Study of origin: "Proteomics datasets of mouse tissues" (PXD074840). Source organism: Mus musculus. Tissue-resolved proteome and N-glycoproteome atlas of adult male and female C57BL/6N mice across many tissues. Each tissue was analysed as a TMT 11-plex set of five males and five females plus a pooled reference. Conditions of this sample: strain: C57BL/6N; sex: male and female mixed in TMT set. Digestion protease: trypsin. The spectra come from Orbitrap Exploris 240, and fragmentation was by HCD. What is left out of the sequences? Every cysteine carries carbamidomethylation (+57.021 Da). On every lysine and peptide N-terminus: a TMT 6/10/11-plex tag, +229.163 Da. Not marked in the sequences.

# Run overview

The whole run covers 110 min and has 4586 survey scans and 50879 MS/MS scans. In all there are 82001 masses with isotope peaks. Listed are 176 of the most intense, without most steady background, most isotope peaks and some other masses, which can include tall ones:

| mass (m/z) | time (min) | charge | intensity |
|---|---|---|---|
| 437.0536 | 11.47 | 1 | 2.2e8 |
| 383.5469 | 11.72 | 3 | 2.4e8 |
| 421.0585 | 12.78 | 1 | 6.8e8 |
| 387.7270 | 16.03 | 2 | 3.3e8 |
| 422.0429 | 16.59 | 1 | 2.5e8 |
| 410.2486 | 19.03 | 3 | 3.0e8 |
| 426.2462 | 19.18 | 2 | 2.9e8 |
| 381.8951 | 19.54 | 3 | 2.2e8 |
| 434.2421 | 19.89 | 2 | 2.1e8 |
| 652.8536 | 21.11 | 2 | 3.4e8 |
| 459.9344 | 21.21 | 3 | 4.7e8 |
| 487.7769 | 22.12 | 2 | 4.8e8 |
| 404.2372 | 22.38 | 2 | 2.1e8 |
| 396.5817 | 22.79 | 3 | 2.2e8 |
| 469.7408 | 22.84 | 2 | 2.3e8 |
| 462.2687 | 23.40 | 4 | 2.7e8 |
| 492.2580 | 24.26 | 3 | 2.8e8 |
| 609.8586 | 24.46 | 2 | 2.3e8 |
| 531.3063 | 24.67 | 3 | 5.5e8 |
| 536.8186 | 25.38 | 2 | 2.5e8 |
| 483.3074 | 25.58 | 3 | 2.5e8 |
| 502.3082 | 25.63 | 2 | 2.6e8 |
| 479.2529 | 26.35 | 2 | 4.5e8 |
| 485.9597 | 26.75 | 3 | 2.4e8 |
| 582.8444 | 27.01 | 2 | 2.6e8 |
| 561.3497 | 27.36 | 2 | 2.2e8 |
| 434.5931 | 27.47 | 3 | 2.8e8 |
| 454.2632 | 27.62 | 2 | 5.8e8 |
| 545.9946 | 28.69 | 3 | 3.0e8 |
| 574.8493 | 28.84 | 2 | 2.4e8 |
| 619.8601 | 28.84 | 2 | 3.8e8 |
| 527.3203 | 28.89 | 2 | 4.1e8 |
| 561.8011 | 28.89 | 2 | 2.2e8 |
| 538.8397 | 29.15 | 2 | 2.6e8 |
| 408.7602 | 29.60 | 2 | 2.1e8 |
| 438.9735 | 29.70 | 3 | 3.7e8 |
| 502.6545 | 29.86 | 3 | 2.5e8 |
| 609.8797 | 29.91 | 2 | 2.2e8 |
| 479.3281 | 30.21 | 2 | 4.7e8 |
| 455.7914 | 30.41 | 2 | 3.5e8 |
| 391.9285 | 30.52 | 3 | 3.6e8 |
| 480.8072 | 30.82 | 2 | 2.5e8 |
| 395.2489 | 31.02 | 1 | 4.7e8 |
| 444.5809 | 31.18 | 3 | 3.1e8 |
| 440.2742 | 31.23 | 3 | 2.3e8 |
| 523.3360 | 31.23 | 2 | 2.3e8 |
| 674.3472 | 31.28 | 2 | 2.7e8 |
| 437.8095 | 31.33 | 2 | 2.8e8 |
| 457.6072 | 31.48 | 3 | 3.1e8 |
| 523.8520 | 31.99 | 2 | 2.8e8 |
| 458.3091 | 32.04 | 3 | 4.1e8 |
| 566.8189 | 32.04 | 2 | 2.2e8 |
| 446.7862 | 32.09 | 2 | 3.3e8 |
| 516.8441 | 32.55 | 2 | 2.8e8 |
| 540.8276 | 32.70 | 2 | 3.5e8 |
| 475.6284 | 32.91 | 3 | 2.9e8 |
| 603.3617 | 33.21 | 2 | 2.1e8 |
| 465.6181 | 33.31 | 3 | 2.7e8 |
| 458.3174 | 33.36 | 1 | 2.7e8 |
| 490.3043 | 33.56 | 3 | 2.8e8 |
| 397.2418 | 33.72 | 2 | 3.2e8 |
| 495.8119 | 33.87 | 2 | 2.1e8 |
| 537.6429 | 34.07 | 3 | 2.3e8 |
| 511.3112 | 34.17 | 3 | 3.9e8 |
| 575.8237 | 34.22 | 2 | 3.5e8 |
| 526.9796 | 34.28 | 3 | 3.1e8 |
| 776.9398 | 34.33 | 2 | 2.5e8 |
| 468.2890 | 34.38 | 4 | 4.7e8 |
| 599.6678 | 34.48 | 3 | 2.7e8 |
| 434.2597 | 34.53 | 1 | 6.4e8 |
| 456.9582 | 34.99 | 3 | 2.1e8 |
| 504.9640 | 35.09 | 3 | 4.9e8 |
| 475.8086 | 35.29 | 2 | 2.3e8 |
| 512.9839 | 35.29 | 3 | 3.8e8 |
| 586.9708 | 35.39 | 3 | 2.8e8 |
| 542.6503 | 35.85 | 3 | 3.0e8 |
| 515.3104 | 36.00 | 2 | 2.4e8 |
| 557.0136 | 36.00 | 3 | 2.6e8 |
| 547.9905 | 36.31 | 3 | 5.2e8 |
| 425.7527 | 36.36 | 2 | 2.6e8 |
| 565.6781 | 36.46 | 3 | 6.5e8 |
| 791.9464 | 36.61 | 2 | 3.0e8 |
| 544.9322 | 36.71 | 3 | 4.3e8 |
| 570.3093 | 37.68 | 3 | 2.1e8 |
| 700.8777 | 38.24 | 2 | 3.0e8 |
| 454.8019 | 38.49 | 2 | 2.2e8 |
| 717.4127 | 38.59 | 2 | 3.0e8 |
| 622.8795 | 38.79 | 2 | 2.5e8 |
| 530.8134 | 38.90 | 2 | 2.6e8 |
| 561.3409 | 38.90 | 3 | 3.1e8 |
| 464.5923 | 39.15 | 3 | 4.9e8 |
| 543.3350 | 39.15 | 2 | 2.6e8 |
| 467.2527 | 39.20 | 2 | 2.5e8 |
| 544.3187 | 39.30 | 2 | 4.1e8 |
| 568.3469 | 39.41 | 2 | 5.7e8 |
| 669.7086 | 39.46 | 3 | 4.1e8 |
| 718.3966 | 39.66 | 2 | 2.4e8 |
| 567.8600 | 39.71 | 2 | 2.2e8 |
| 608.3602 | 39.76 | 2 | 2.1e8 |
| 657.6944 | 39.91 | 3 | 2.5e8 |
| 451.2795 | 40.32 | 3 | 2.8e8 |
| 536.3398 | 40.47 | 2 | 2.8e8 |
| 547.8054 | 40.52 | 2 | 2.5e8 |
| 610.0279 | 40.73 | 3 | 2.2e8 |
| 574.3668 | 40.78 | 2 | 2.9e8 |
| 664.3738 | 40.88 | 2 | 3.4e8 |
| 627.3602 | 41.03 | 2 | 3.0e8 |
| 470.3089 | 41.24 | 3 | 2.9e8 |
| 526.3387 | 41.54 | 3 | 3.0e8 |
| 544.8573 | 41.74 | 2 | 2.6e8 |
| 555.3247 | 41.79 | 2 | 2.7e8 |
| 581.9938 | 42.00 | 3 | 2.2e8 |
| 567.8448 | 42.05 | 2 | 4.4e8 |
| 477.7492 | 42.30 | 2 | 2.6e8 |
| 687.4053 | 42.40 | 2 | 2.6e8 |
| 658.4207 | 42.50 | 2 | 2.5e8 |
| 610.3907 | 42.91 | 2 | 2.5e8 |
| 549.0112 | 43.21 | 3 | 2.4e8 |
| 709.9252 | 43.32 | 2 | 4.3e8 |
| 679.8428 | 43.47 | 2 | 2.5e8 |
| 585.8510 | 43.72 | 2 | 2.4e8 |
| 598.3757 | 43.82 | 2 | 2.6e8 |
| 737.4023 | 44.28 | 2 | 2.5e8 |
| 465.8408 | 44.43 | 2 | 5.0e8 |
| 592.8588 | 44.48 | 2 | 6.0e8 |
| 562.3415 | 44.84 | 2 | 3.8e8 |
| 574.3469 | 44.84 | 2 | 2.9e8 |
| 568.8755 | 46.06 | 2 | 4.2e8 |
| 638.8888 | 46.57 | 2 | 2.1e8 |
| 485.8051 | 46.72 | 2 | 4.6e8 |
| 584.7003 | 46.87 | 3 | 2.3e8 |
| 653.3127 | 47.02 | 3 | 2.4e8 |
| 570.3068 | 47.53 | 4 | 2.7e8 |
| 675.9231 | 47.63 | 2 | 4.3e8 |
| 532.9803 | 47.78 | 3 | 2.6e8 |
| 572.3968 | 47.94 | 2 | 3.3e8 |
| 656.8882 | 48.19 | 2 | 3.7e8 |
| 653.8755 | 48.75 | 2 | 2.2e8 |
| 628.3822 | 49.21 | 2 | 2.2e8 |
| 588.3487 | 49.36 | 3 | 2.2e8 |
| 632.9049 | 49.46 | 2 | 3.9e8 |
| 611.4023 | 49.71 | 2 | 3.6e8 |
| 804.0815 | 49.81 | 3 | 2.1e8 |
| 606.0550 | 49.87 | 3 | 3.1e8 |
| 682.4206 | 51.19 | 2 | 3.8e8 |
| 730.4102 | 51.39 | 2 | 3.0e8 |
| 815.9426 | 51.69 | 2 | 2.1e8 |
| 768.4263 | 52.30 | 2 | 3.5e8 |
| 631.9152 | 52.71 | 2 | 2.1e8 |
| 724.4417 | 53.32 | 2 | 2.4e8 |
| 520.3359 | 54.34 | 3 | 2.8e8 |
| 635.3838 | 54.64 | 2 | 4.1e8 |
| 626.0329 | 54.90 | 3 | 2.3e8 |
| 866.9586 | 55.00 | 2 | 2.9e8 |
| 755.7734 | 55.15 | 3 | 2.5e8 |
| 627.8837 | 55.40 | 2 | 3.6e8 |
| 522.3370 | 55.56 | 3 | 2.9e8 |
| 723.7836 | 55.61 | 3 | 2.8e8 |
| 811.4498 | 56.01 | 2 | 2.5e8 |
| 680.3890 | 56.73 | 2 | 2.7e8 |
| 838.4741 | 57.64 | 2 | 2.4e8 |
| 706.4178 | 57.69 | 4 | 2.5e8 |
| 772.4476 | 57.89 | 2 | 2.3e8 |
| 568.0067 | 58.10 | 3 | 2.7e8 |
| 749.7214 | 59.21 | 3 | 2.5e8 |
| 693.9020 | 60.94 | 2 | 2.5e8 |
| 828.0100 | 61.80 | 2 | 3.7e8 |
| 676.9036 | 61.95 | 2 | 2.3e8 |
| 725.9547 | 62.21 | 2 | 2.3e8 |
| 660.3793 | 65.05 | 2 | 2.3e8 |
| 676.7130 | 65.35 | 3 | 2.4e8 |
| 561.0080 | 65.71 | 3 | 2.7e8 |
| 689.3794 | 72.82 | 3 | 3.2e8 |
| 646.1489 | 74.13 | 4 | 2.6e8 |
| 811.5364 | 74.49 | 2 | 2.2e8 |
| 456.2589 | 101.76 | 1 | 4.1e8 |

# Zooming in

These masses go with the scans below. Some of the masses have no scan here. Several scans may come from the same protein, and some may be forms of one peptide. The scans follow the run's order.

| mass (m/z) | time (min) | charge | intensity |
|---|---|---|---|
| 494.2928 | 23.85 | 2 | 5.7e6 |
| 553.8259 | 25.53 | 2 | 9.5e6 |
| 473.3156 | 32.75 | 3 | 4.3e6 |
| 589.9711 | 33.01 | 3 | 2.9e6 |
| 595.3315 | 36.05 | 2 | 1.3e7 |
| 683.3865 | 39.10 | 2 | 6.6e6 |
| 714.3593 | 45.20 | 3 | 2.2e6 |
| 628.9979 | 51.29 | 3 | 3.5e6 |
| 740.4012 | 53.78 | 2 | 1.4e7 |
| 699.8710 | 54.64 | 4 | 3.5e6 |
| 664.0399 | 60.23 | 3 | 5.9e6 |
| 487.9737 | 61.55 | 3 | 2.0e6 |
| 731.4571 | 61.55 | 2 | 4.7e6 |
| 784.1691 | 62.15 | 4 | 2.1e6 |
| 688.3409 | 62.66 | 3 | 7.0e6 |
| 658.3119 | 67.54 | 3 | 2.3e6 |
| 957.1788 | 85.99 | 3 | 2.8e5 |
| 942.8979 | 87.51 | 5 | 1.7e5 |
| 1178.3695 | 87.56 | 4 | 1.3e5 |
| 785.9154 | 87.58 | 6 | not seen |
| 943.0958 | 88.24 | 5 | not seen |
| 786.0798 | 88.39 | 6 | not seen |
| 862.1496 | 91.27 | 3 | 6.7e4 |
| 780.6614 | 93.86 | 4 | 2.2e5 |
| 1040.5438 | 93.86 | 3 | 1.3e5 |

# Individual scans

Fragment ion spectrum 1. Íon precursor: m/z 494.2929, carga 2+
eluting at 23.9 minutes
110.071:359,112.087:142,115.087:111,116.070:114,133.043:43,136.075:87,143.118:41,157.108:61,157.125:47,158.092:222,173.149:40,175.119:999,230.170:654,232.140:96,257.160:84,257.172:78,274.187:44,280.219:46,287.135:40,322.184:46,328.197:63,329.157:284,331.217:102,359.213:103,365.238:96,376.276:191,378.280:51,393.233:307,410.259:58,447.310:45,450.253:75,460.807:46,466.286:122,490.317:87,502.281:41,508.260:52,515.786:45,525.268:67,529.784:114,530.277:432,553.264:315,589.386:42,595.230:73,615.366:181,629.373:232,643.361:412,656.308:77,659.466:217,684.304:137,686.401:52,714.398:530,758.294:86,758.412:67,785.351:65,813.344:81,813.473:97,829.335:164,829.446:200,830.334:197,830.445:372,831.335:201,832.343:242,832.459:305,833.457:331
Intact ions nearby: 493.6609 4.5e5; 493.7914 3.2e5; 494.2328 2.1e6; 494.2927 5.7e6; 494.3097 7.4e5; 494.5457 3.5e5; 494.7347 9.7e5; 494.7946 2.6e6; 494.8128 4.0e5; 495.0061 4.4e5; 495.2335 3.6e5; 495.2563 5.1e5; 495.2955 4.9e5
Best hit: EGNIAVR 95%
Protein: Acyl-coenzyme A synthetase ACSM5, mitochondrial (Acsm5, Q8BGA8)
Assigned peaks: 112.087 is immonium R-NH3, 157.108 is y1-H2O, 158.092 is y1-NH3, 175.119 is y1, 230.170 is cleaved tag, 257.160 is y2-NH3, 274.187 is y2, 328.197 is y3-NH3, 331.217 is a1, 359.213 is b1, 502.281 is a3, 530.277 is b3, 615.366 is a4, 629.373 is y6, 643.361 is b4, 686.401 is a5, 714.398 is b5, 813.473 is b6

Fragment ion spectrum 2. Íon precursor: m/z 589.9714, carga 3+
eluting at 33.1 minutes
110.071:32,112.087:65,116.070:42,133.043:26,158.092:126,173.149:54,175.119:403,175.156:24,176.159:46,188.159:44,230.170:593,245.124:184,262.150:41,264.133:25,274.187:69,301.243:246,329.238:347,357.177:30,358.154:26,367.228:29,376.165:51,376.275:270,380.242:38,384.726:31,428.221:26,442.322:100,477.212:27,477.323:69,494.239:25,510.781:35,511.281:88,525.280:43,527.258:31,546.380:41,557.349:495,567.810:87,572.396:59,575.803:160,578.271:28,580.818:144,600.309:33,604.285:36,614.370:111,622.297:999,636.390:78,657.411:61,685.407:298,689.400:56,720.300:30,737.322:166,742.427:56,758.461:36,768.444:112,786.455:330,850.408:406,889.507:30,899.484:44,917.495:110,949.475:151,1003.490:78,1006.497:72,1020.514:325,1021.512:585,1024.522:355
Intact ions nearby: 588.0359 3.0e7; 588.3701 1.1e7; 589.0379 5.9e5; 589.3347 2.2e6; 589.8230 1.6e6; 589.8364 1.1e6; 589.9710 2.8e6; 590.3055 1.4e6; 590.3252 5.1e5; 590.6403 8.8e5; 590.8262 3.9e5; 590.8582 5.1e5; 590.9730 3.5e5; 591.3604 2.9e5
Best hit: HCLTGGEALNPDVR 90%
Protein: Acyl-coenzyme A synthetase ACSM5, mitochondrial (Acsm5, Q8BGA8)
Assigned peaks: 110.071 is immonium H, 112.087 is immonium R-NH3, 133.043 is immonium C(cam), 158.092 is y1-NH3, 175.119 is y1, 230.170 is cleaved tag, 264.133 is b2++, 274.187 is y2, 367.228 is b1, 428.221 is b6++, 527.258 is b2, 600.309 is y5
Likely co-fragmented peptide: VIDGATMSR, charge 2, m/z 589.82; its peaks: 262.150 is y2, 442.322 is b2, 494.239 is y4, 557.349 is b3, 614.370 is b4, 622.297 is y6, 685.407 is b5, 737.322 is y7, 786.455 is b6, 850.408 is y8, 917.495 is b7

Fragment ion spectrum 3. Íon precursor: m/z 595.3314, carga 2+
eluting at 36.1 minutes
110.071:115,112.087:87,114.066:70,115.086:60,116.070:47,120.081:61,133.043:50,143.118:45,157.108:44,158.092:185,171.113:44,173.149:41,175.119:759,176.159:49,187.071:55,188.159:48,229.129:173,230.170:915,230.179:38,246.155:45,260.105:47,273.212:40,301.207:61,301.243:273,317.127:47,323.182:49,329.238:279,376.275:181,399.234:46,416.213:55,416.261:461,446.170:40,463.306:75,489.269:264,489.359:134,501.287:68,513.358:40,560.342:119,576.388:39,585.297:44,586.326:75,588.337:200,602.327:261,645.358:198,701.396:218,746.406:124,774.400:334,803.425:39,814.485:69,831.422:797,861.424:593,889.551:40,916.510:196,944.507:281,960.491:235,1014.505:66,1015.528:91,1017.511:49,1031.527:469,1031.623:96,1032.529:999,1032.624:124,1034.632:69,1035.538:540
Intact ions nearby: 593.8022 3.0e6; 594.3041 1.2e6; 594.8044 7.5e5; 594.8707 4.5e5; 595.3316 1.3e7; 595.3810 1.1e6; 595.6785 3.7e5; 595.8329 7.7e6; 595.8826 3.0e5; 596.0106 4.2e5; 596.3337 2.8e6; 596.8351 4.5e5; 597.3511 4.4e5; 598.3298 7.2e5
Best hit: VCVGEGLAR 99%
Protein: Cytochrome P450 2E1 (Cyp2e1, Q05421)
Assigned peaks: 112.087 is immonium R-NH3, 133.043 is immonium C(cam), 143.118 is int. GL-CO, 157.108 is y1-H2O, 158.092 is y1-NH3, 171.113 is int. GL, 175.119 is y1, 187.071 is int. GE, 229.129 is y2-NH3, 230.170 is cleaved tag, 246.155 is y2, 260.105 is int. CV, 301.243 is a1, 317.127 is int. CVG, 329.238 is b1, 399.234 is y4-NH3, 416.261 is y4, 446.170 is int. CVGE, 489.269 is b2, 560.342 is a3, 585.297 is y6-NH3, 586.326 is precursor-H2O++, 588.337 is b3, 602.327 is y6, 645.358 is b4, 701.396 is y7, 746.406 is a5, 774.400 is b5, 803.425 is a6, 831.422 is b6, 861.424 is y8, 916.510 is a7, 944.507 is b7

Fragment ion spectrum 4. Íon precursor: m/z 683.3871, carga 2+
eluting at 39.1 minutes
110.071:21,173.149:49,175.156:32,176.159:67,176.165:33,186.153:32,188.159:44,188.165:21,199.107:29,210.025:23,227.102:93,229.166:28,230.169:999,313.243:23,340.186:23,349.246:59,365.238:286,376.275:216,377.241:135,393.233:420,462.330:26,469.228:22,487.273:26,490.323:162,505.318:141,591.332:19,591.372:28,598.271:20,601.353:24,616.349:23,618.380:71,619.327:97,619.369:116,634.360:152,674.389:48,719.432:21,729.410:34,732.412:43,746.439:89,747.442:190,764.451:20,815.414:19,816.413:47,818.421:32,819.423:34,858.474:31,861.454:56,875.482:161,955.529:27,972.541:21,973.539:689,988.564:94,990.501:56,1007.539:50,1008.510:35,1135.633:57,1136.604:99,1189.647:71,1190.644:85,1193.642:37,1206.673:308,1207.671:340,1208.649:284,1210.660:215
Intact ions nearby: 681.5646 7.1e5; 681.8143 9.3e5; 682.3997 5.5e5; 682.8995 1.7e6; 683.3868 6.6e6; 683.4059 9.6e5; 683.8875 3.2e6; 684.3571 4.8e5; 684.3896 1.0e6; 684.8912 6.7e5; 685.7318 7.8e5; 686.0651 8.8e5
Best hit: YPEIEEK 99%
Protein: Cytochrome P450 2E1 (Cyp2e1, Q05421)
Assigned peaks: 230.169 is cleaved tag, 340.186 is int. PEI, 365.238 is a1, 376.275 is y1, 393.233 is b1, 469.228 is int. PEIE, 487.273 is y6++, 505.318 is y2, 591.332 is a3, 598.271 is int. PEIEE, 616.349 is y3-H2O, 619.327 is b3, 634.360 is y3, 732.412 is b4, 747.442 is y4, 858.474 is y5-H2O, 861.454 is b5, 955.529 is y6-H2O, 973.539 is y6, 990.501 is b6

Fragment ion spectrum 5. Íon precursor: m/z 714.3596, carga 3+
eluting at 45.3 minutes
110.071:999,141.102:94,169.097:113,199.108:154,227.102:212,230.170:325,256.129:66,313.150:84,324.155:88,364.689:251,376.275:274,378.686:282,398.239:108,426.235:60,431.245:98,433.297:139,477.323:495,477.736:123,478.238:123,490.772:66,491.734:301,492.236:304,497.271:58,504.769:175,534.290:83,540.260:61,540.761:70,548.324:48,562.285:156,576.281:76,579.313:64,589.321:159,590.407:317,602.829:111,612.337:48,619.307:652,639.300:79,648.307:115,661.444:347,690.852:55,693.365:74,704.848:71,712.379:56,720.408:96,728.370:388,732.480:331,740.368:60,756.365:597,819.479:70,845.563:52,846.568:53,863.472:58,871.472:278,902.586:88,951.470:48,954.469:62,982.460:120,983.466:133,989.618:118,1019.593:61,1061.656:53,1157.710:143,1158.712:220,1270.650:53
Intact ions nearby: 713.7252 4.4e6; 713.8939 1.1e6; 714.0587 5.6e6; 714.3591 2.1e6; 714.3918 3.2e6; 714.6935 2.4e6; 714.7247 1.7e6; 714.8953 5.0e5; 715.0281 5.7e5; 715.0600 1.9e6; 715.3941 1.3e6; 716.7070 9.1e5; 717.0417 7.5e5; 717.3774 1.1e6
Best hit: MVEHSQSSYGLGFVASGR 60%
Protein: Acyl-coenzyme A synthetase ACSM5, mitochondrial (Acsm5, Q8BGA8), if the peptide is right
Assigned peaks: 110.071 is immonium H, 230.170 is cleaved tag, 504.769 is y10-H2O++, 589.321 is b3, 693.365 is y7, 863.472 is y9
Likely co-fragmented peptide: SNMGHPEPASGLAALTK, charge 3, m/z 713.72; its peaks: 376.275 is y1, 431.245 is b2, 477.323 is y2, 562.285 is b3, 590.407 is y3, 619.307 is b4, 661.444 is y4, 732.480 is y5, 756.365 is b5, 845.563 is y6, 902.586 is y7, 982.460 is b7, 989.618 is y8, 1157.710 is y10

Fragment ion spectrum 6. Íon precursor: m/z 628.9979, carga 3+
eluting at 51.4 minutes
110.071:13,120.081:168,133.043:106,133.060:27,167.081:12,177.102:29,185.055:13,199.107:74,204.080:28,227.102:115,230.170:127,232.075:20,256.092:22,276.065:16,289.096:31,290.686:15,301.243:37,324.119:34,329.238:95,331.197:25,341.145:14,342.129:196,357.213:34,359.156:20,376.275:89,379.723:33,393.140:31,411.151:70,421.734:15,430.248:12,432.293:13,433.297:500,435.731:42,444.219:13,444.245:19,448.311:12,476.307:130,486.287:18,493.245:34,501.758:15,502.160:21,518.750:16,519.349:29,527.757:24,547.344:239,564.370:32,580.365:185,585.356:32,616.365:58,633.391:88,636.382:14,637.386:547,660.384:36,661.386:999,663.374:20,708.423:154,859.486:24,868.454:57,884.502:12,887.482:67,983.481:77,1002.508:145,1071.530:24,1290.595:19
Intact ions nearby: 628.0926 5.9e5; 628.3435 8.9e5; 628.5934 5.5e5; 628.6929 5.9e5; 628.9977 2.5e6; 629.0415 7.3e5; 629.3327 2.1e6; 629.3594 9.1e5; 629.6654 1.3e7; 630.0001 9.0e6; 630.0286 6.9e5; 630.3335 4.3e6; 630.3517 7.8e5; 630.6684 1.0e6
Best hit: AANVLEGVCGLQPGDR 90%
Protein: Acyl-coenzyme A synthetase ACSM5, mitochondrial (Acsm5, Q8BGA8)
Assigned peaks: 133.043 is immonium C(cam), 230.170 is cleaved tag, 444.219 is y4, 486.287 is b3, 585.356 is b4, 884.502 is b7, 983.481 is y9-H2O

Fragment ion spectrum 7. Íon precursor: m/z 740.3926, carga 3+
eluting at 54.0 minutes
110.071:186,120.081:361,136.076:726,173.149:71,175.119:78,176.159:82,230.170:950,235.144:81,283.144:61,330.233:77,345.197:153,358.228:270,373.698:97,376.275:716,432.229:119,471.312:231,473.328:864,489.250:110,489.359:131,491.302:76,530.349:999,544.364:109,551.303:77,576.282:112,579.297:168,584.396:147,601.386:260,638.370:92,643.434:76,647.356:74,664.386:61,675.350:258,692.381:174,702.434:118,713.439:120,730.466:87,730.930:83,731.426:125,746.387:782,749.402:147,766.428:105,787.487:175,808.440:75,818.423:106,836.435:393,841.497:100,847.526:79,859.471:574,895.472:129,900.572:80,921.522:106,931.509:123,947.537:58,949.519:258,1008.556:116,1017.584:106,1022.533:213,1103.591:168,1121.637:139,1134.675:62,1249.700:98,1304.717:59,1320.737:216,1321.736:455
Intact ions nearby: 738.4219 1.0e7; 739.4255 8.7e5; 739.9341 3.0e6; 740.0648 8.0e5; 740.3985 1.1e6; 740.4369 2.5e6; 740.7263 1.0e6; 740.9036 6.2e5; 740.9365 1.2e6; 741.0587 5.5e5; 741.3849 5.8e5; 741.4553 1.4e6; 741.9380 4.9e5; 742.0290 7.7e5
Best hit: SGDSVAIYFTSGTTGAPK via the M+2 peak 90%
Protein: Acyl-coenzyme A synthetase ACSM5, mitochondrial (Acsm5, Q8BGA8)
Assigned peaks: 120.081 is immonium F, 136.076 is immonium Y, 230.170 is cleaved tag, 376.275 is y1, 473.328 is y2, 489.250 is b3, 544.364 is y3, 576.282 is b4, 601.386 is y4, 647.356 is a5, 675.350 is b5, 702.434 is y5, 746.387 is b6, 859.471 is b7, 947.537 is y8, 1022.533 is b8

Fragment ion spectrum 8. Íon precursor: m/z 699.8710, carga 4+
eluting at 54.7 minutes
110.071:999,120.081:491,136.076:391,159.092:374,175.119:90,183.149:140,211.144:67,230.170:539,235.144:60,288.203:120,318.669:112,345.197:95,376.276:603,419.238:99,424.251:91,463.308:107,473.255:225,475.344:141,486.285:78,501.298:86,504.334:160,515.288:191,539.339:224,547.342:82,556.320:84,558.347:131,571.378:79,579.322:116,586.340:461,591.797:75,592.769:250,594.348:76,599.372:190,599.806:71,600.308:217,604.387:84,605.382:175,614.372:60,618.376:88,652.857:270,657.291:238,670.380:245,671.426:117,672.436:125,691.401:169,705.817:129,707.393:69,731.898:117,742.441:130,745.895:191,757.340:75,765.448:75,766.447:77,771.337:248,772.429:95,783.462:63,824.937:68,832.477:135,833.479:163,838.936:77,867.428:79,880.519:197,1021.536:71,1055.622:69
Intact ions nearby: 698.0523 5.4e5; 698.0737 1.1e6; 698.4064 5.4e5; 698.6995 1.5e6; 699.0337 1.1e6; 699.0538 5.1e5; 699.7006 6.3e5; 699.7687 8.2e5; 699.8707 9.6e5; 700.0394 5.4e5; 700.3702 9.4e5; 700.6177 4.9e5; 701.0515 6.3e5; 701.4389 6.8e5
Best hit: TGHRPPNPAFWWVN(+0.98)GSGTEVK 75%
Protein: Acyl-coenzyme A synthetase ACSM5, mitochondrial (Acsm5, Q8BGA8), if the peptide is right
Assigned peaks: 110.071 is immonium H, 120.081 is immonium F, 159.092 is immonium W, 230.170 is cleaved tag, 376.276 is y1, 475.344 is y2, 579.322 is b9++, 604.387 is y3, 652.857 is b10++, 745.895 is b11++, 838.936 is b12++, 1021.536 is y8

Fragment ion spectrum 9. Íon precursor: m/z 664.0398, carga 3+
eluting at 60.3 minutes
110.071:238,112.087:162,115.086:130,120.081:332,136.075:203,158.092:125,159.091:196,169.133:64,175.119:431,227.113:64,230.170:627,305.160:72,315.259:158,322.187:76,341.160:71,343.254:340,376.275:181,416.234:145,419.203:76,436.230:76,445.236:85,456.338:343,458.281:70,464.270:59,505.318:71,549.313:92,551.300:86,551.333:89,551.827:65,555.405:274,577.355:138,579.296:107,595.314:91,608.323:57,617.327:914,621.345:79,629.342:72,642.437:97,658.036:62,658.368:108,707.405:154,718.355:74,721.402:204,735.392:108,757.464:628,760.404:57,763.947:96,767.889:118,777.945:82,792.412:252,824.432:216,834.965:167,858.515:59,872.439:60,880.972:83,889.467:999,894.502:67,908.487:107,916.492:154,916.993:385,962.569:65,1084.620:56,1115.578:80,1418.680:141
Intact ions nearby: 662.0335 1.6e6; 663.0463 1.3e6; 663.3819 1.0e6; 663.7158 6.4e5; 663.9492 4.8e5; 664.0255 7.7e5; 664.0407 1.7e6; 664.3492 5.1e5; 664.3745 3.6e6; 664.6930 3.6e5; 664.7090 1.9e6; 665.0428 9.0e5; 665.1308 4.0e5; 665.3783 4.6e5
Best hit: LLVSDTSRPGWINFR 99%
Protein: Acyl-coenzyme A synthetase ACSM5, mitochondrial (Acsm5, Q8BGA8)
Assigned peaks: 112.087 is immonium R-NH3, 120.081 is immonium F, 158.092 is y1-NH3, 159.091 is immonium W, 175.119 is y1, 230.170 is cleaved tag, 305.160 is y2-NH3, 315.259 is a1, 322.187 is y2, 341.160 is int. PGW, 343.254 is b1, 419.203 is y3-NH3, 436.230 is y3, 445.236 is y7++, 456.338 is b2, 549.313 is y4, 555.405 is b3, 608.323 is y10-H2O++, 617.327 is y10++, 642.437 is b4, 658.036 is precursor-H2O+++, 658.368 is precursor-NH3+++, 718.355 is y12++, 721.402 is b11++, 735.392 is y5, 757.464 is b5, 767.889 is y13++, 777.945 is b12++, 792.412 is y6, 824.432 is y14++, 834.965 is b13++, 858.515 is b6, 872.439 is y7-NH3, 889.467 is y7, 1084.620 is b8-NH3, 1115.578 is y9-NH3, 1418.680 is y12-NH3

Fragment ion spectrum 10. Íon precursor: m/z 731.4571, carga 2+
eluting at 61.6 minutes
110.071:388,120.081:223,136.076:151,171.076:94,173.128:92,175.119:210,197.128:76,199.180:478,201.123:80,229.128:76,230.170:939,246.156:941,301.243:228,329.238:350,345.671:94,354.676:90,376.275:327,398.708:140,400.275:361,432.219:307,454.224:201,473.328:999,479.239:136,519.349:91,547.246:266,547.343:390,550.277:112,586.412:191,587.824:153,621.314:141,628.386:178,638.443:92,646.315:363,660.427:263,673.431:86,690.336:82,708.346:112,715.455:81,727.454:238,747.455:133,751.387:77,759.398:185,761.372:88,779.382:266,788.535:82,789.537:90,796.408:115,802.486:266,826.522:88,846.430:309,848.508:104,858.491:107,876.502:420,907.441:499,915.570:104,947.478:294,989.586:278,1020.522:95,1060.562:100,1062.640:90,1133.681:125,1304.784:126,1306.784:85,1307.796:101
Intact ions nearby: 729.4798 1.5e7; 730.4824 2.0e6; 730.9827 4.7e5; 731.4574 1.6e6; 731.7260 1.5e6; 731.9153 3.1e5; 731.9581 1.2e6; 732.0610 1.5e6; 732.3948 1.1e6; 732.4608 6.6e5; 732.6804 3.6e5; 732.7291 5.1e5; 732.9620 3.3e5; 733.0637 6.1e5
Best hit: VAFISELPK 99%
Protein: Acyl-coenzyme A synthetase ACSM5, mitochondrial (Acsm5, Q8BGA8)
Assigned peaks: 120.081 is immonium F, 230.170 is cleaved tag, 301.243 is a1, 329.238 is b1, 376.275 is y1, 400.275 is b2, 473.328 is y2, 519.349 is a3, 547.343 is b3, 586.412 is y3, 660.427 is b4, 715.455 is y4, 747.455 is b5, 802.486 is y5, 848.508 is a6, 858.491 is b6-H2O, 876.502 is b6, 915.570 is y6, 989.586 is b7, 1062.640 is y7, 1133.681 is y8

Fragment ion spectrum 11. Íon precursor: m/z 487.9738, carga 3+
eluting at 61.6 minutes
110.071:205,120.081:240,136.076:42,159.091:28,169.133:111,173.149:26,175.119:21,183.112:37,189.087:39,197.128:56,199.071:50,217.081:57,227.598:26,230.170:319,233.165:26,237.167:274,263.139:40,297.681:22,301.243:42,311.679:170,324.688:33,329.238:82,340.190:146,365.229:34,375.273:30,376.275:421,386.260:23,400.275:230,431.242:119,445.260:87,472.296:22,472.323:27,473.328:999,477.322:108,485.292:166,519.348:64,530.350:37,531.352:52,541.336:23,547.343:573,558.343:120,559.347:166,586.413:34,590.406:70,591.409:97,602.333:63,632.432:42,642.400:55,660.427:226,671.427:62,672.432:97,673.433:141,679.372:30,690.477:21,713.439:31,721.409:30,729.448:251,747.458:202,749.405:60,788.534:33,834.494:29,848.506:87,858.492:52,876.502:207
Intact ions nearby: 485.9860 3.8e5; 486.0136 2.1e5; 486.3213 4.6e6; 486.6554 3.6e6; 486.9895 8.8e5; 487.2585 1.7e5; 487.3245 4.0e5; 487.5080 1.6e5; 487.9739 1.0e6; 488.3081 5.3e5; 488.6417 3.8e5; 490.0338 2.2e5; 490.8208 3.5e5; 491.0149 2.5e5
Same neutral mass as scan 10, in a different charge state and at about the same time. The peaks in common include that scan's b2, b3, b4, b5, b6, y1, y2 and y3.
Best hit: VAFISELPK 99%
Protein: Acyl-coenzyme A synthetase ACSM5, mitochondrial (Acsm5, Q8BGA8)
Assigned peaks: 120.081 is immonium F, 189.087 is int. SE-CO, 199.071 is int. SE-H2O, 217.081 is int. SE, 230.170 is cleaved tag, 237.167 is y2++, 301.243 is a1, 329.238 is b1, 376.275 is y1, 400.275 is b2, 473.328 is y2, 519.348 is a3, 547.343 is b3, 586.413 is y3, 632.432 is a4, 660.427 is b4, 729.448 is b5-H2O, 747.458 is b5, 848.506 is a6, 858.492 is b6-H2O, 876.502 is b6

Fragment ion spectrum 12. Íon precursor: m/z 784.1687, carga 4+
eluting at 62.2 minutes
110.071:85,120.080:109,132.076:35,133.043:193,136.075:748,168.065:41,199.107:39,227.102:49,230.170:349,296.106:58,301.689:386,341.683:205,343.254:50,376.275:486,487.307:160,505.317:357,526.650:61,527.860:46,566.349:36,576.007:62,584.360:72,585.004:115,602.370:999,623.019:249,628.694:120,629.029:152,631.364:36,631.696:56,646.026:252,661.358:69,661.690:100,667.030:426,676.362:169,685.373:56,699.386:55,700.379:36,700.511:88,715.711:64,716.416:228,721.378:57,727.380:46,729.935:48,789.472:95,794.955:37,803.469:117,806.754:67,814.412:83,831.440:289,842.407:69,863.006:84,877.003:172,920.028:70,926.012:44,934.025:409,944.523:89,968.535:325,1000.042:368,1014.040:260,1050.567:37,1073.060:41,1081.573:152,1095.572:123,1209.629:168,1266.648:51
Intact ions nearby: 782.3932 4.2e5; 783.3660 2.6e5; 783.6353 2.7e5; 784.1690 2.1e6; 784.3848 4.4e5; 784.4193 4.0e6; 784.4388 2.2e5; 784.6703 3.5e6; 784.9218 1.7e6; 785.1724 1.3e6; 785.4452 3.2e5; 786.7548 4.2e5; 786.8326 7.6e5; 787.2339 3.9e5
Best hit: IKPTRPFCFFNCYLDNPEK 99%
Protein: Acyl-coenzyme A synthetase ACSM5, mitochondrial (Acsm5, Q8BGA8)
Assigned peaks: 120.080 is immonium F, 133.043 is immonium C(cam), 136.075 is immonium Y, 199.107 is int. PT, 227.102 is int. PE, 230.170 is cleaved tag, 301.689 is y3++, 343.254 is b1, 376.275 is y1, 487.307 is y2-H2O, 505.317 is y2, 527.860 is b5++, 584.360 is y3-H2O, 585.004 is b10+++, 602.370 is y3, 623.019 is b11+++, 676.362 is b12+++, 699.386 is y4-NH3, 700.511 is b2, 716.416 is y4, 729.935 is b8++, 794.955 is b9-NH3++, 803.469 is b9++, 806.754 is b15+++, 814.412 is y5-NH3, 831.440 is y5, 877.003 is b10++, 934.025 is b11++, 944.523 is y6, 1014.040 is b12++, 1095.572 is b13++, 1209.629 is b15++, 1266.648 is b16++

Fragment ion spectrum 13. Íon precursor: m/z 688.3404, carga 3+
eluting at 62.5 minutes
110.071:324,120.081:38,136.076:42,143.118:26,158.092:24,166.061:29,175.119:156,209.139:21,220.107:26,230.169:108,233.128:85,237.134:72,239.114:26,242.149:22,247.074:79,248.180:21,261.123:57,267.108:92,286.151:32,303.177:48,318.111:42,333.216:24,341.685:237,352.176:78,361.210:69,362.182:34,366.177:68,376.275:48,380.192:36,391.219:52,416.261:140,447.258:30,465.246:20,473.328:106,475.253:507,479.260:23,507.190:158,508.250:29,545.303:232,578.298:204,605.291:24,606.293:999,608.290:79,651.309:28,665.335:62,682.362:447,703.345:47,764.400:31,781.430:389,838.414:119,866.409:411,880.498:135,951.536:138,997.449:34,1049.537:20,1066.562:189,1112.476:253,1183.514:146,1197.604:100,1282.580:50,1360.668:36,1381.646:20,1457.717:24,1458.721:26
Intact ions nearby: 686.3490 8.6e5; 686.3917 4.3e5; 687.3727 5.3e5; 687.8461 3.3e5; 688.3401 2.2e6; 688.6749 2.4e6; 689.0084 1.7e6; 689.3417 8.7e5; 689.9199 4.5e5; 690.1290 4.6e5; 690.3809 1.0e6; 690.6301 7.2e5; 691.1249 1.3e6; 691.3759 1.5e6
Best hit: MNMPYMDAVVHEIQR 99%
Protein: Cytochrome P450 2E1 (Cyp2e1, Q05421)
Assigned peaks: 110.071 is immonium H, 136.076 is immonium Y, 158.092 is y1-NH3, 175.119 is y1, 209.139 is int. VH-CO, 230.169 is cleaved tag, 233.128 is int. PY-CO, 237.134 is int. VH, 239.114 is int. HE-CO, 242.149 is int. IQ, 247.074 is int. MD, 261.123 is int. PY, 267.108 is int. HE, 286.151 is y2-NH3, 303.177 is y2, 318.111 is int. MDA, 333.216 is a1, 341.685 is y5++, 361.210 is b1, 362.182 is int. HEI-H2O, 366.177 is int. VHE, 380.192 is int. HEI, 391.219 is y6++, 416.261 is y3, 447.258 is a2, 465.246 is int. VVHE, 475.253 is b2, 479.260 is int. VHEI, 507.190 is int. PYMD, 508.250 is int. HEIQ, 545.303 is y4, 578.298 is a3, 606.293 is b3, 665.335 is y5-NH3, 682.362 is y5, 703.345 is b4, 764.400 is y6-NH3, 781.430 is y6, 838.414 is a5, 866.409 is b5, 880.498 is y7, 951.536 is y8, 997.449 is b6, 1049.537 is y9-NH3, 1066.562 is y9, 1112.476 is b7, 1183.514 is b8, 1197.604 is y10, 1282.580 is b9, 1360.668 is y11, 1381.646 is b10, 1457.717 is y12, 1458.721 is y12 isotope

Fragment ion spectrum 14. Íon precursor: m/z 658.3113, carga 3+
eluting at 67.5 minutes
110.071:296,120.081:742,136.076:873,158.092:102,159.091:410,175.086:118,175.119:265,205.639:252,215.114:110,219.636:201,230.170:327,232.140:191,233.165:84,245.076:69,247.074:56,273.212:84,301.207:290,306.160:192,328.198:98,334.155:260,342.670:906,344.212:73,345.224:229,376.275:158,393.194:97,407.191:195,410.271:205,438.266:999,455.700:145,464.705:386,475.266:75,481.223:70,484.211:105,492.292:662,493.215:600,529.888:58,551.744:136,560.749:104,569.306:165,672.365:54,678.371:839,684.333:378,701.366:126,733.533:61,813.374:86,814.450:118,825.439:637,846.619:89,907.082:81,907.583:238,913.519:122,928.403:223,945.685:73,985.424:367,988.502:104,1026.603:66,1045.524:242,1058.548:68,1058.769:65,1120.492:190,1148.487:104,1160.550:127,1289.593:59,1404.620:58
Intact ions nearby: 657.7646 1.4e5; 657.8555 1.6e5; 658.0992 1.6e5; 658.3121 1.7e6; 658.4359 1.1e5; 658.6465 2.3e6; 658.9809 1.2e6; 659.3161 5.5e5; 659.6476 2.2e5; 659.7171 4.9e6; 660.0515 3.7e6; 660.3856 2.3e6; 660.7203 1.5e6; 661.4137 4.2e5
Best hit: AHMDEDGYFWFLGR 99%
Protein: Acyl-coenzyme A synthetase ACSM5, mitochondrial (Acsm5, Q8BGA8)
Assigned peaks: 110.071 is immonium H, 120.081 is immonium F, 136.076 is immonium Y, 158.092 is y1-NH3, 159.091 is immonium W, 175.119 is y1, 215.114 is y2-NH3, 219.636 is b2++, 230.170 is cleaved tag, 232.140 is y2, 245.076 is int. DE, 247.074 is int. MD, 273.212 is a1, 301.207 is b1, 306.160 is int. FW-CO, 328.198 is y3-NH3, 334.155 is int. FW, 342.670 is b4++, 345.224 is y3, 407.191 is b5++, 410.271 is a2, 438.266 is b2, 455.700 is b6-H2O++, 464.705 is b6++, 475.266 is y4-NH3, 481.223 is int. FWF, 484.211 is b7-H2O++, 492.292 is y4, 493.215 is b7++, 569.306 is b3, 678.371 is y5, 684.333 is b4, 813.374 is b5, 825.439 is y6, 928.403 is b6, 985.424 is b7, 988.502 is y7, 1045.524 is y8, 1120.492 is a8, 1148.487 is b8, 1160.550 is y9, 1289.593 is y10, 1404.620 is y11

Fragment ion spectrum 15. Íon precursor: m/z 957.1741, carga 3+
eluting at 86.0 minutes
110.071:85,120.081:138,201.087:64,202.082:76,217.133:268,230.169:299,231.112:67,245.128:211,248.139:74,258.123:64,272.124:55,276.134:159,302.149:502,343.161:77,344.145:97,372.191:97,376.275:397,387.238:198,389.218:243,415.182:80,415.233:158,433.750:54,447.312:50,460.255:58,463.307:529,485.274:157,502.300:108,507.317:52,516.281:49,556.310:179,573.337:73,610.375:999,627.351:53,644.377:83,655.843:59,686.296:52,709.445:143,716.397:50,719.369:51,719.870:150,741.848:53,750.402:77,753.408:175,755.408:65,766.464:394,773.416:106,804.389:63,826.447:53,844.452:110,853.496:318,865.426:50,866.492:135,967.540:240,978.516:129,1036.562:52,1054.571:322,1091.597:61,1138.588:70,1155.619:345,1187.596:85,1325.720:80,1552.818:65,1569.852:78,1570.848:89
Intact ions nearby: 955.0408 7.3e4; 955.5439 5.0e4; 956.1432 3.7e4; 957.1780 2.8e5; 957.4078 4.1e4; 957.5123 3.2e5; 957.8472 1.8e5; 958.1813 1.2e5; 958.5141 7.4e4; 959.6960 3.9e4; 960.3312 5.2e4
Best hit: no confident match

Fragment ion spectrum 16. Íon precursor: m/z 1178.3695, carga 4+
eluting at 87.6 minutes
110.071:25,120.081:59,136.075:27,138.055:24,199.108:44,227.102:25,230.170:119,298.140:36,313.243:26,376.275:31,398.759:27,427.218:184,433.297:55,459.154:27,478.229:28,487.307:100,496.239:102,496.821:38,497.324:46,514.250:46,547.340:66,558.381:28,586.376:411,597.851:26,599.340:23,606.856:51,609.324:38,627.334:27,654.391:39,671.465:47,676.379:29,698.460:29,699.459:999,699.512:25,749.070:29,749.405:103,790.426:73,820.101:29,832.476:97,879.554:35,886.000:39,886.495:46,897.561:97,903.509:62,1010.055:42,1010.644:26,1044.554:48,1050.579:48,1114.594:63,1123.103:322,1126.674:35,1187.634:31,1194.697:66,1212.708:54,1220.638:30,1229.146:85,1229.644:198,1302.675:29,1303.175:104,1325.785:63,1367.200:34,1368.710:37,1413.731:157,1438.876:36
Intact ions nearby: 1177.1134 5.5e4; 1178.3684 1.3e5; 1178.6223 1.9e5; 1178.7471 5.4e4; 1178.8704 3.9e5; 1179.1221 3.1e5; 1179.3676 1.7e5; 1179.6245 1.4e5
Best hit: GTVVIPTLDSLLFDNYEFPDPETFKPEHFLNENGK 99%
Protein: Cytochrome P450 2E1 (Cyp2e1, Q05421)
Assigned peaks: 110.071 is immonium H, 120.081 is immonium F, 136.075 is immonium Y, 199.108 is int. PT, 227.102 is int. PE, 230.170 is cleaved tag, 376.275 is y1, 427.218 is int. PTLD, 433.297 is y2, 487.307 is b3, 514.250 is int. PTLDS, 547.340 is y3, 558.381 is a4, 586.376 is b4, 627.334 is int. PTLDSL, 671.465 is a5, 676.379 is y4, 699.459 is b5, 749.070 is y15+++, 790.426 is y5, 832.476 is int. PETFK, 879.554 is b7-H2O, 886.000 is y11++, 886.495 is y11++ isotope, 897.561 is b7, 903.509 is y6, 1010.055 is y13++, 1010.644 is b8, 1050.579 is y7, 1114.594 is y15-NH3++, 1123.103 is y15++, 1187.634 is y8, 1194.697 is b10-H2O, 1212.708 is b10, 1220.638 is y17-NH3++, 1229.146 is y17++, 1229.644 is y17++ isotope, 1302.675 is y18++, 1325.785 is b11, 1367.200 is y19++, 1413.731 is y10, 1438.876 is b12

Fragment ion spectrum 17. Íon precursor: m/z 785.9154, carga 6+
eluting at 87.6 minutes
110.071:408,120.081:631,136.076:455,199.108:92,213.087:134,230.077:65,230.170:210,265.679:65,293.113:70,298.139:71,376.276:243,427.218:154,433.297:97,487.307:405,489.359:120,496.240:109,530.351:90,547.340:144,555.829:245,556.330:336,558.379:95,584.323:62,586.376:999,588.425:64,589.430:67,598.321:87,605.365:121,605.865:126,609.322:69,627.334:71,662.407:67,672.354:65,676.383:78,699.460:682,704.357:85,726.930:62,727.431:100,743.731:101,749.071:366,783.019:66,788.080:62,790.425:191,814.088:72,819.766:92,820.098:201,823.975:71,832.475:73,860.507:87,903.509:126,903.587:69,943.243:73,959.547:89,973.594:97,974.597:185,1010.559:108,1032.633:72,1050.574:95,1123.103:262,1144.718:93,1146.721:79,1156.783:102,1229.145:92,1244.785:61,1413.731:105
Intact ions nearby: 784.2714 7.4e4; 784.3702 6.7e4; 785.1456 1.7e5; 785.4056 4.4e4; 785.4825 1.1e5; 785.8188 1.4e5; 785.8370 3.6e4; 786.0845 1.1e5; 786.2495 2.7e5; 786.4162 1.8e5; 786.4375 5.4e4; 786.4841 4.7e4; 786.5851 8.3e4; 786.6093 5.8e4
Same neutral mass as scan 16, in a different charge state and at about the same time. Recurring here: scan 16's y4, y5, y6, y7, y10, y15++, y15+++ and y17++.
Best hit: GTVVIPTLDSLLFDNYEFPDPETFKPEHFLNENGK 90%
Protein: Cytochrome P450 2E1 (Cyp2e1, Q05421)
Assigned peaks: 110.071 is immonium H, 120.081 is immonium F, 136.076 is immonium Y, 199.108 is int. PT, 213.087 is int. PD, 230.077 is int. DN, 230.170 is cleaved tag, 293.113 is int. YE, 376.276 is y1, 427.218 is int. PTLD, 433.297 is y2, 487.307 is b3, 547.340 is y3, 558.379 is a4, 586.376 is b4, 627.334 is int. PTLDSL, 676.383 is y4, 699.460 is b5, 749.071 is y15+++, 790.425 is y5, 819.766 is y17+++, 820.098 is y17+++ isotope, 832.475 is int. PETFK, 903.509 is y6, 1050.574 is y7, 1123.103 is y15++, 1229.145 is y17++, 1413.731 is y10
Likely co-fragmented peptide: LFLEQIHVLENSLVLK, charge 3, m/z 785.15; its peaks: 489.359 is y2, 588.425 is y3, 860.507 is b5, 973.594 is b6, 1144.718 is y8

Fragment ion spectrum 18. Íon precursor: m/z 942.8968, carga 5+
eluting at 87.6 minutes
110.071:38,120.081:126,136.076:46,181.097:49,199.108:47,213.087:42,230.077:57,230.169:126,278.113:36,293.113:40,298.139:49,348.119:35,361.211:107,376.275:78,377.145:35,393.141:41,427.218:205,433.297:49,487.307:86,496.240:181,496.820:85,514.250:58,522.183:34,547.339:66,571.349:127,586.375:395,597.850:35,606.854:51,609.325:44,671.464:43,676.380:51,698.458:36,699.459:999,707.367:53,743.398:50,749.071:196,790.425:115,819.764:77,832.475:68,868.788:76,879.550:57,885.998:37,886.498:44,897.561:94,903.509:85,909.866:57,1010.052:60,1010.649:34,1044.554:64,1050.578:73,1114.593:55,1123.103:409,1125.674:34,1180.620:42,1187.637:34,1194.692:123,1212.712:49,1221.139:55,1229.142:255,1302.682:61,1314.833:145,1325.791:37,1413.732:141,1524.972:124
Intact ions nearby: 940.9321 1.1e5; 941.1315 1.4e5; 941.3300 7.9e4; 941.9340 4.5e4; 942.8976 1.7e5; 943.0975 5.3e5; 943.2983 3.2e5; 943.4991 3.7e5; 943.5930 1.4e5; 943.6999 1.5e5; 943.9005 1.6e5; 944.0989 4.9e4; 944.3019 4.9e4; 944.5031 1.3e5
Same neutral mass as scan 17, at another charge and at about the same time. Recurring here: that scan's y5, y6, y7, y10, y15++, y15+++, y17++ and y17+++.
Best hit: GTVVIPTLDSLLFDNYEFPDPETFKPEHFLNENGK 99%
Protein: Cytochrome P450 2E1 (Cyp2e1, Q05421)
Assigned peaks: 110.071 is immonium H, 120.081 is immonium F, 136.076 is immonium Y, 181.097 is int. PT-H2O, 199.108 is int. PT, 213.087 is int. PD, 230.077 is int. DN, 230.169 is cleaved tag, 278.113 is int. NY, 293.113 is int. YE, 376.275 is y1, 377.145 is int. FDN, 393.141 is int. DNY, 427.218 is int. PTLD, 433.297 is y2, 487.307 is b3, 514.250 is int. PTLDS, 522.183 is int. DNYE, 547.339 is y3, 586.375 is b4, 671.464 is a5, 676.380 is y4, 699.459 is b5, 707.367 is y10++, 749.071 is y15+++, 790.425 is y5, 819.764 is y17+++, 832.475 is int. PETFK, 868.788 is y18+++, 879.550 is b7-H2O, 885.998 is y11++, 886.498 is y11++ isotope, 897.561 is b7, 903.509 is y6, 1010.052 is y13++, 1010.649 is b8, 1050.578 is y7, 1114.593 is y15-NH3++, 1123.103 is y15++, 1125.674 is b9, 1180.620 is y16++, 1187.637 is y8, 1194.692 is b10-H2O, 1212.712 is b10, 1229.142 is y17++, 1302.682 is y18++, 1325.791 is b11, 1413.732 is y10

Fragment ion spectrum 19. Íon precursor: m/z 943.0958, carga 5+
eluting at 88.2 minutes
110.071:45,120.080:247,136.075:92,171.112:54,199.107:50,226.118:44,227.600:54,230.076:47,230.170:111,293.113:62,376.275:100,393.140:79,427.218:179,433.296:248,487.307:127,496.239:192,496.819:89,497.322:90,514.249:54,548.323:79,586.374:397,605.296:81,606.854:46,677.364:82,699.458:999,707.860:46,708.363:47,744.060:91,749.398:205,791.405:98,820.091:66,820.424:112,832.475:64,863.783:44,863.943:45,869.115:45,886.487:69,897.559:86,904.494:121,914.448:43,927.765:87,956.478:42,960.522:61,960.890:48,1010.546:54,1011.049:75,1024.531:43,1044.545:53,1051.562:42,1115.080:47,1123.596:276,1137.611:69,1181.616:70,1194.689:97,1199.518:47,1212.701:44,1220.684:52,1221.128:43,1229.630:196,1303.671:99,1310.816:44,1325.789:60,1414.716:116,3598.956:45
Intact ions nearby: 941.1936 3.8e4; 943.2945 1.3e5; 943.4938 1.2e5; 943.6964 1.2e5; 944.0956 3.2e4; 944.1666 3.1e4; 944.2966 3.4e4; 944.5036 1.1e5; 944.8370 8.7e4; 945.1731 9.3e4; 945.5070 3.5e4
Against scan 16, this peptide measures about 0.99 Da heavier. Recurring here: scan 16's b3, b4, b5, b7, b10, b11, y1 and y2. Moved by the same mass: that scan's y3 to 548.323, y4 to 677.364, y5 to 791.405, y6 to 904.494, y7 to 1051.562.
Best hit: GTVVIPTLDSLLFDNYEFPDPETFKPEHFLNEN(+0.98)GK 99%
Protein: Cytochrome P450 2E1 (Cyp2e1, Q05421)
Assigned peaks: 110.071 is immonium H, 120.080 is immonium F, 136.075 is immonium Y, 171.112 is int. PT-CO, 199.107 is int. PT, 230.076 is int. DN, 230.170 is cleaved tag, 293.113 is int. YE, 376.275 is y1, 393.140 is int. DNY, 427.218 is int. PTLD, 433.296 is y2, 487.307 is b3, 514.249 is int. PTLDS, 548.323 is y3, 586.374 is b4, 677.364 is y4, 699.458 is b5, 707.860 is y10++, 708.363 is y10++ isotope, 749.398 is y15+++, 791.405 is y5, 820.091 is y17+++, 820.424 is y17+++ isotope, 832.475 is int. PETFK, 869.115 is y18+++, 886.487 is y11++, 897.559 is b7, 904.494 is y6, 1010.546 is y13++, 1011.049 is y13++ isotope, 1051.562 is y7, 1115.080 is y15-NH3++, 1123.596 is y15++, 1194.689 is b10-H2O, 1212.701 is b10, 1221.128 is y17-NH3++, 1229.630 is y17++, 1325.789 is b11, 1414.716 is y10

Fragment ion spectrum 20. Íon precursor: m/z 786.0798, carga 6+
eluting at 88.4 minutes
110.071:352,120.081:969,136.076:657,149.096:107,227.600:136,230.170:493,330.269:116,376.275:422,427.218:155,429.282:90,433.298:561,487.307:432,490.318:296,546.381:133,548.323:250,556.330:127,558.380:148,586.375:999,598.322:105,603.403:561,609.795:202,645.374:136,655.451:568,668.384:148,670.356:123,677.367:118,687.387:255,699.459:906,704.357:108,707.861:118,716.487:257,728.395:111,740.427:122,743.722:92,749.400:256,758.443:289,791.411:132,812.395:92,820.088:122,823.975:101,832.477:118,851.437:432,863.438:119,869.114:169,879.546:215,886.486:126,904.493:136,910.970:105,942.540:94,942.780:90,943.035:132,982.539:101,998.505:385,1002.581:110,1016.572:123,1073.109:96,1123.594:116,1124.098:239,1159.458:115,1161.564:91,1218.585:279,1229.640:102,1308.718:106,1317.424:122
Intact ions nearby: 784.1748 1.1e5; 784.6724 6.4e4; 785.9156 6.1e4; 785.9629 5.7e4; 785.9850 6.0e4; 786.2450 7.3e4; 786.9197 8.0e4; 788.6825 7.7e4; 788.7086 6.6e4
The same neutral mass as scan 19, at another charge and at about the same time. The peaks in common include scan 19's y6, y10++, y11++, y15++, y15+++, y17++, y17+++ and y18+++.
Best hit: GTVVIPTLDSLLFDNYEFPDPETFKPEHFLNEN(+0.98)GK 90%
Protein: Cytochrome P450 2E1 (Cyp2e1, Q05421)
Assigned peaks: 110.071 is immonium H, 120.081 is immonium F, 136.076 is immonium Y, 230.170 is cleaved tag, 376.275 is y1, 427.218 is int. PTLD, 433.298 is y2, 487.307 is b3, 548.323 is y3, 558.380 is a4, 586.375 is b4, 677.367 is y4, 699.459 is b5, 707.861 is y10++, 749.400 is y15+++, 791.411 is y5, 820.088 is y17+++, 832.477 is int. PETFK, 869.114 is y18+++, 879.546 is b7-H2O, 886.486 is y11++, 904.493 is y6, 1123.594 is y15++, 1124.098 is y15++ isotope, 1229.640 is y17++

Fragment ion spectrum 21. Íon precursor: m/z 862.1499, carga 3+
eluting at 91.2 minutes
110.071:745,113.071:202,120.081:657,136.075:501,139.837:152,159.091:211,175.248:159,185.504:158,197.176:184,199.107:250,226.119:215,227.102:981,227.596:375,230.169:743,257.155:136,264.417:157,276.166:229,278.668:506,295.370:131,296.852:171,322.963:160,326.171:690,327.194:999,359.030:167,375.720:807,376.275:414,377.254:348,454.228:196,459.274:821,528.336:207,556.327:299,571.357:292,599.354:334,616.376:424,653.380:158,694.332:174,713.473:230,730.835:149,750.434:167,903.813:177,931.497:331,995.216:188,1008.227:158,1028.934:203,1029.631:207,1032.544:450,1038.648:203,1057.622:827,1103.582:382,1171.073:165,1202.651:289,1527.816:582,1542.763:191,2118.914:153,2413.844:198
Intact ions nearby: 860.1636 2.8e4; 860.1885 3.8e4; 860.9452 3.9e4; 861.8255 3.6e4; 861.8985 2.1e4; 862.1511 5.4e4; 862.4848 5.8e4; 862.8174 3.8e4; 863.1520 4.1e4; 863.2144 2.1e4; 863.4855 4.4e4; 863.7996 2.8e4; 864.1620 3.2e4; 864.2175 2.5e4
Best hit: TQPPPPPIPEVVATWEAISLGR 90%
Protein: Acyl-coenzyme A synthetase ACSM5, mitochondrial (Acsm5, Q8BGA8)
Assigned peaks: 159.091 is immonium W, 230.169 is cleaved tag, 326.171 is int. PEV, 459.274 is b2, 528.336 is a3, 556.327 is b3, 599.354 is y6-NH3, 616.376 is y6, 653.380 is b4, 750.434 is b5, 931.497 is y8, 1029.631 is a8, 1032.544 is y9, 1057.622 is b8, 1103.582 is y10, 1202.651 is y11, 1527.816 is y14

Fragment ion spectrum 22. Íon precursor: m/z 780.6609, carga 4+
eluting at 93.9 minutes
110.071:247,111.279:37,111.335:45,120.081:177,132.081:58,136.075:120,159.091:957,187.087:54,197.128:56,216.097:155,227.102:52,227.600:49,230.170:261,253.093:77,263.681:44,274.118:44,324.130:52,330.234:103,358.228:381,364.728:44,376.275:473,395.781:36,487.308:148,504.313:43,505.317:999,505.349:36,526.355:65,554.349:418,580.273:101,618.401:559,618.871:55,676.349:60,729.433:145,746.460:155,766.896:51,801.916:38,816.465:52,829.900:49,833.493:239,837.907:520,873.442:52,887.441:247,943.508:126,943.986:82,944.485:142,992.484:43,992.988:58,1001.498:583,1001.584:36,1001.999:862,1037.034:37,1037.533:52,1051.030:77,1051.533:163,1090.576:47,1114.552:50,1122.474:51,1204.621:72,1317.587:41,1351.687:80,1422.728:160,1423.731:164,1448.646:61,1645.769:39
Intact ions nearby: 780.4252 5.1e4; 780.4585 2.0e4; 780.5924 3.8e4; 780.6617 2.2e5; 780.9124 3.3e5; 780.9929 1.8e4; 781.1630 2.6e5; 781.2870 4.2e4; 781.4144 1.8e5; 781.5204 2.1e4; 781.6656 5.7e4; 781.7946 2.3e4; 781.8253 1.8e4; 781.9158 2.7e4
Best hit: QPVPEYFNFAHDVLDVWSQLEK 99%
Protein: Acyl-coenzyme A synthetase ACSM5, mitochondrial (Acsm5, Q8BGA8)
Assigned peaks: 110.071 is immonium H, 120.081 is immonium F, 136.075 is immonium Y, 159.091 is immonium W, 197.128 is int. PV, 216.097 is int. SQ, 227.102 is int. PE, 230.170 is cleaved tag, 253.093 is int. HD, 274.118 is int. WS, 324.130 is int. AHD, 330.234 is a1, 358.228 is b1, 364.728 is y4-H2O++, 376.275 is y1, 487.308 is y2-H2O, 505.317 is y2, 526.355 is a3, 554.349 is b3, 618.401 is y3, 729.433 is y4-NH3, 746.460 is y4, 816.465 is y5-NH3, 833.493 is y5, 837.907 is b12++, 887.441 is b13++, 943.508 is b6, 943.986 is b14++, 944.485 is b14++ isotope, 992.484 is b15-H2O++, 992.988 is b15-NH3++, 1001.498 is b15++, 1001.999 is b15++ isotope, 1051.030 is b16++, 1051.533 is b16++ isotope, 1090.576 is b7, 1204.621 is b8, 1351.687 is b9, 1422.728 is b10, 1423.731 is b10 isotope

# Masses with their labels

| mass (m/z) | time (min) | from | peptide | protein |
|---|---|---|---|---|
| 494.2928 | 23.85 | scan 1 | EGNIAVR | Acsm5 |
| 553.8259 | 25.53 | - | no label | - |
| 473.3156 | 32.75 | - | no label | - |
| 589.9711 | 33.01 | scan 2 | HCLTGGEALNPDVR | Acsm5 |
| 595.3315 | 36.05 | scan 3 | VCVGEGLAR | Cyp2e1 |
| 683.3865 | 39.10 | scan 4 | YPEIEEK | Cyp2e1 |
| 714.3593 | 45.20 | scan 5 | MVEHSQSSYGLGFVASGR (uncertain) | Acsm5, if the peptide is right |
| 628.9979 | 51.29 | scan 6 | AANVLEGVCGLQPGDR | Acsm5 |
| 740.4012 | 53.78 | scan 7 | SGDSVAIYFTSGTTGAPK via the M+2 peak | Acsm5 |
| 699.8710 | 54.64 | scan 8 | TGHRPPNPAFWWVN(+0.98)GSGTEVK (uncertain) | Acsm5, if the peptide is right |
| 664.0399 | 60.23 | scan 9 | LLVSDTSRPGWINFR | Acsm5 |
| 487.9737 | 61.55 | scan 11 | VAFISELPK | Acsm5 |
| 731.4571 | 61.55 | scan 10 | VAFISELPK | Acsm5 |
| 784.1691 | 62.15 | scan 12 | IKPTRPFCFFNCYLDNPEK | Acsm5 |
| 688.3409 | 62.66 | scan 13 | MNMPYMDAVVHEIQR | Cyp2e1 |
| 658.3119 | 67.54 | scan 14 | AHMDEDGYFWFLGR | Acsm5 |
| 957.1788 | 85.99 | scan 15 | no label | - |
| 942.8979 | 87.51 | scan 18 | GTVVIPTLDSLLFDNYEFPDPETFKPEHFLNENGK | Cyp2e1 |
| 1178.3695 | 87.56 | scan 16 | GTVVIPTLDSLLFDNYEFPDPETFKPEHFLNENGK | Cyp2e1 |
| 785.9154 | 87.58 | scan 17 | GTVVIPTLDSLLFDNYEFPDPETFKPEHFLNENGK | Cyp2e1 |
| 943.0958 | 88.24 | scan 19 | GTVVIPTLDSLLFDNYEFPDPETFKPEHFLNEN(+0.98)GK | Cyp2e1 |
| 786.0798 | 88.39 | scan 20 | GTVVIPTLDSLLFDNYEFPDPETFKPEHFLNEN(+0.98)GK | Cyp2e1 |
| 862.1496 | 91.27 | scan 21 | TQPPPPPIPEVVATWEAISLGR | Acsm5 |
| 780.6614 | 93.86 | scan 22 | QPVPEYFNFAHDVLDVWSQLEK | Acsm5 |
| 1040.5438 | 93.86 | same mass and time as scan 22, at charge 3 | QPVPEYFNFAHDVLDVWSQLEK | Acsm5 |

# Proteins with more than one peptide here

- Scans 1, 2, 6, 7, 9, 10, 11, 12, 14, 21 and 22: 10 peptides of Acyl-coenzyme A synthetase ACSM5, mitochondrial (Acsm5, Q8BGA8). These scans cover residues 24-67, 101-116, 189-203, 220-237, 341-354, 415-440, 456-469 and 552-560 of its 578 residues. Scans 5 and 8 may belong here too.
- Scans 3, 4, 13, 16, 17, 18, 19 and 20: 4 peptides of Cytochrome P450 2E1 (Cyp2e1, Q05421). These scans cover residues 318-324, 345-359, 386-420 and 436-444 of its 493 residues.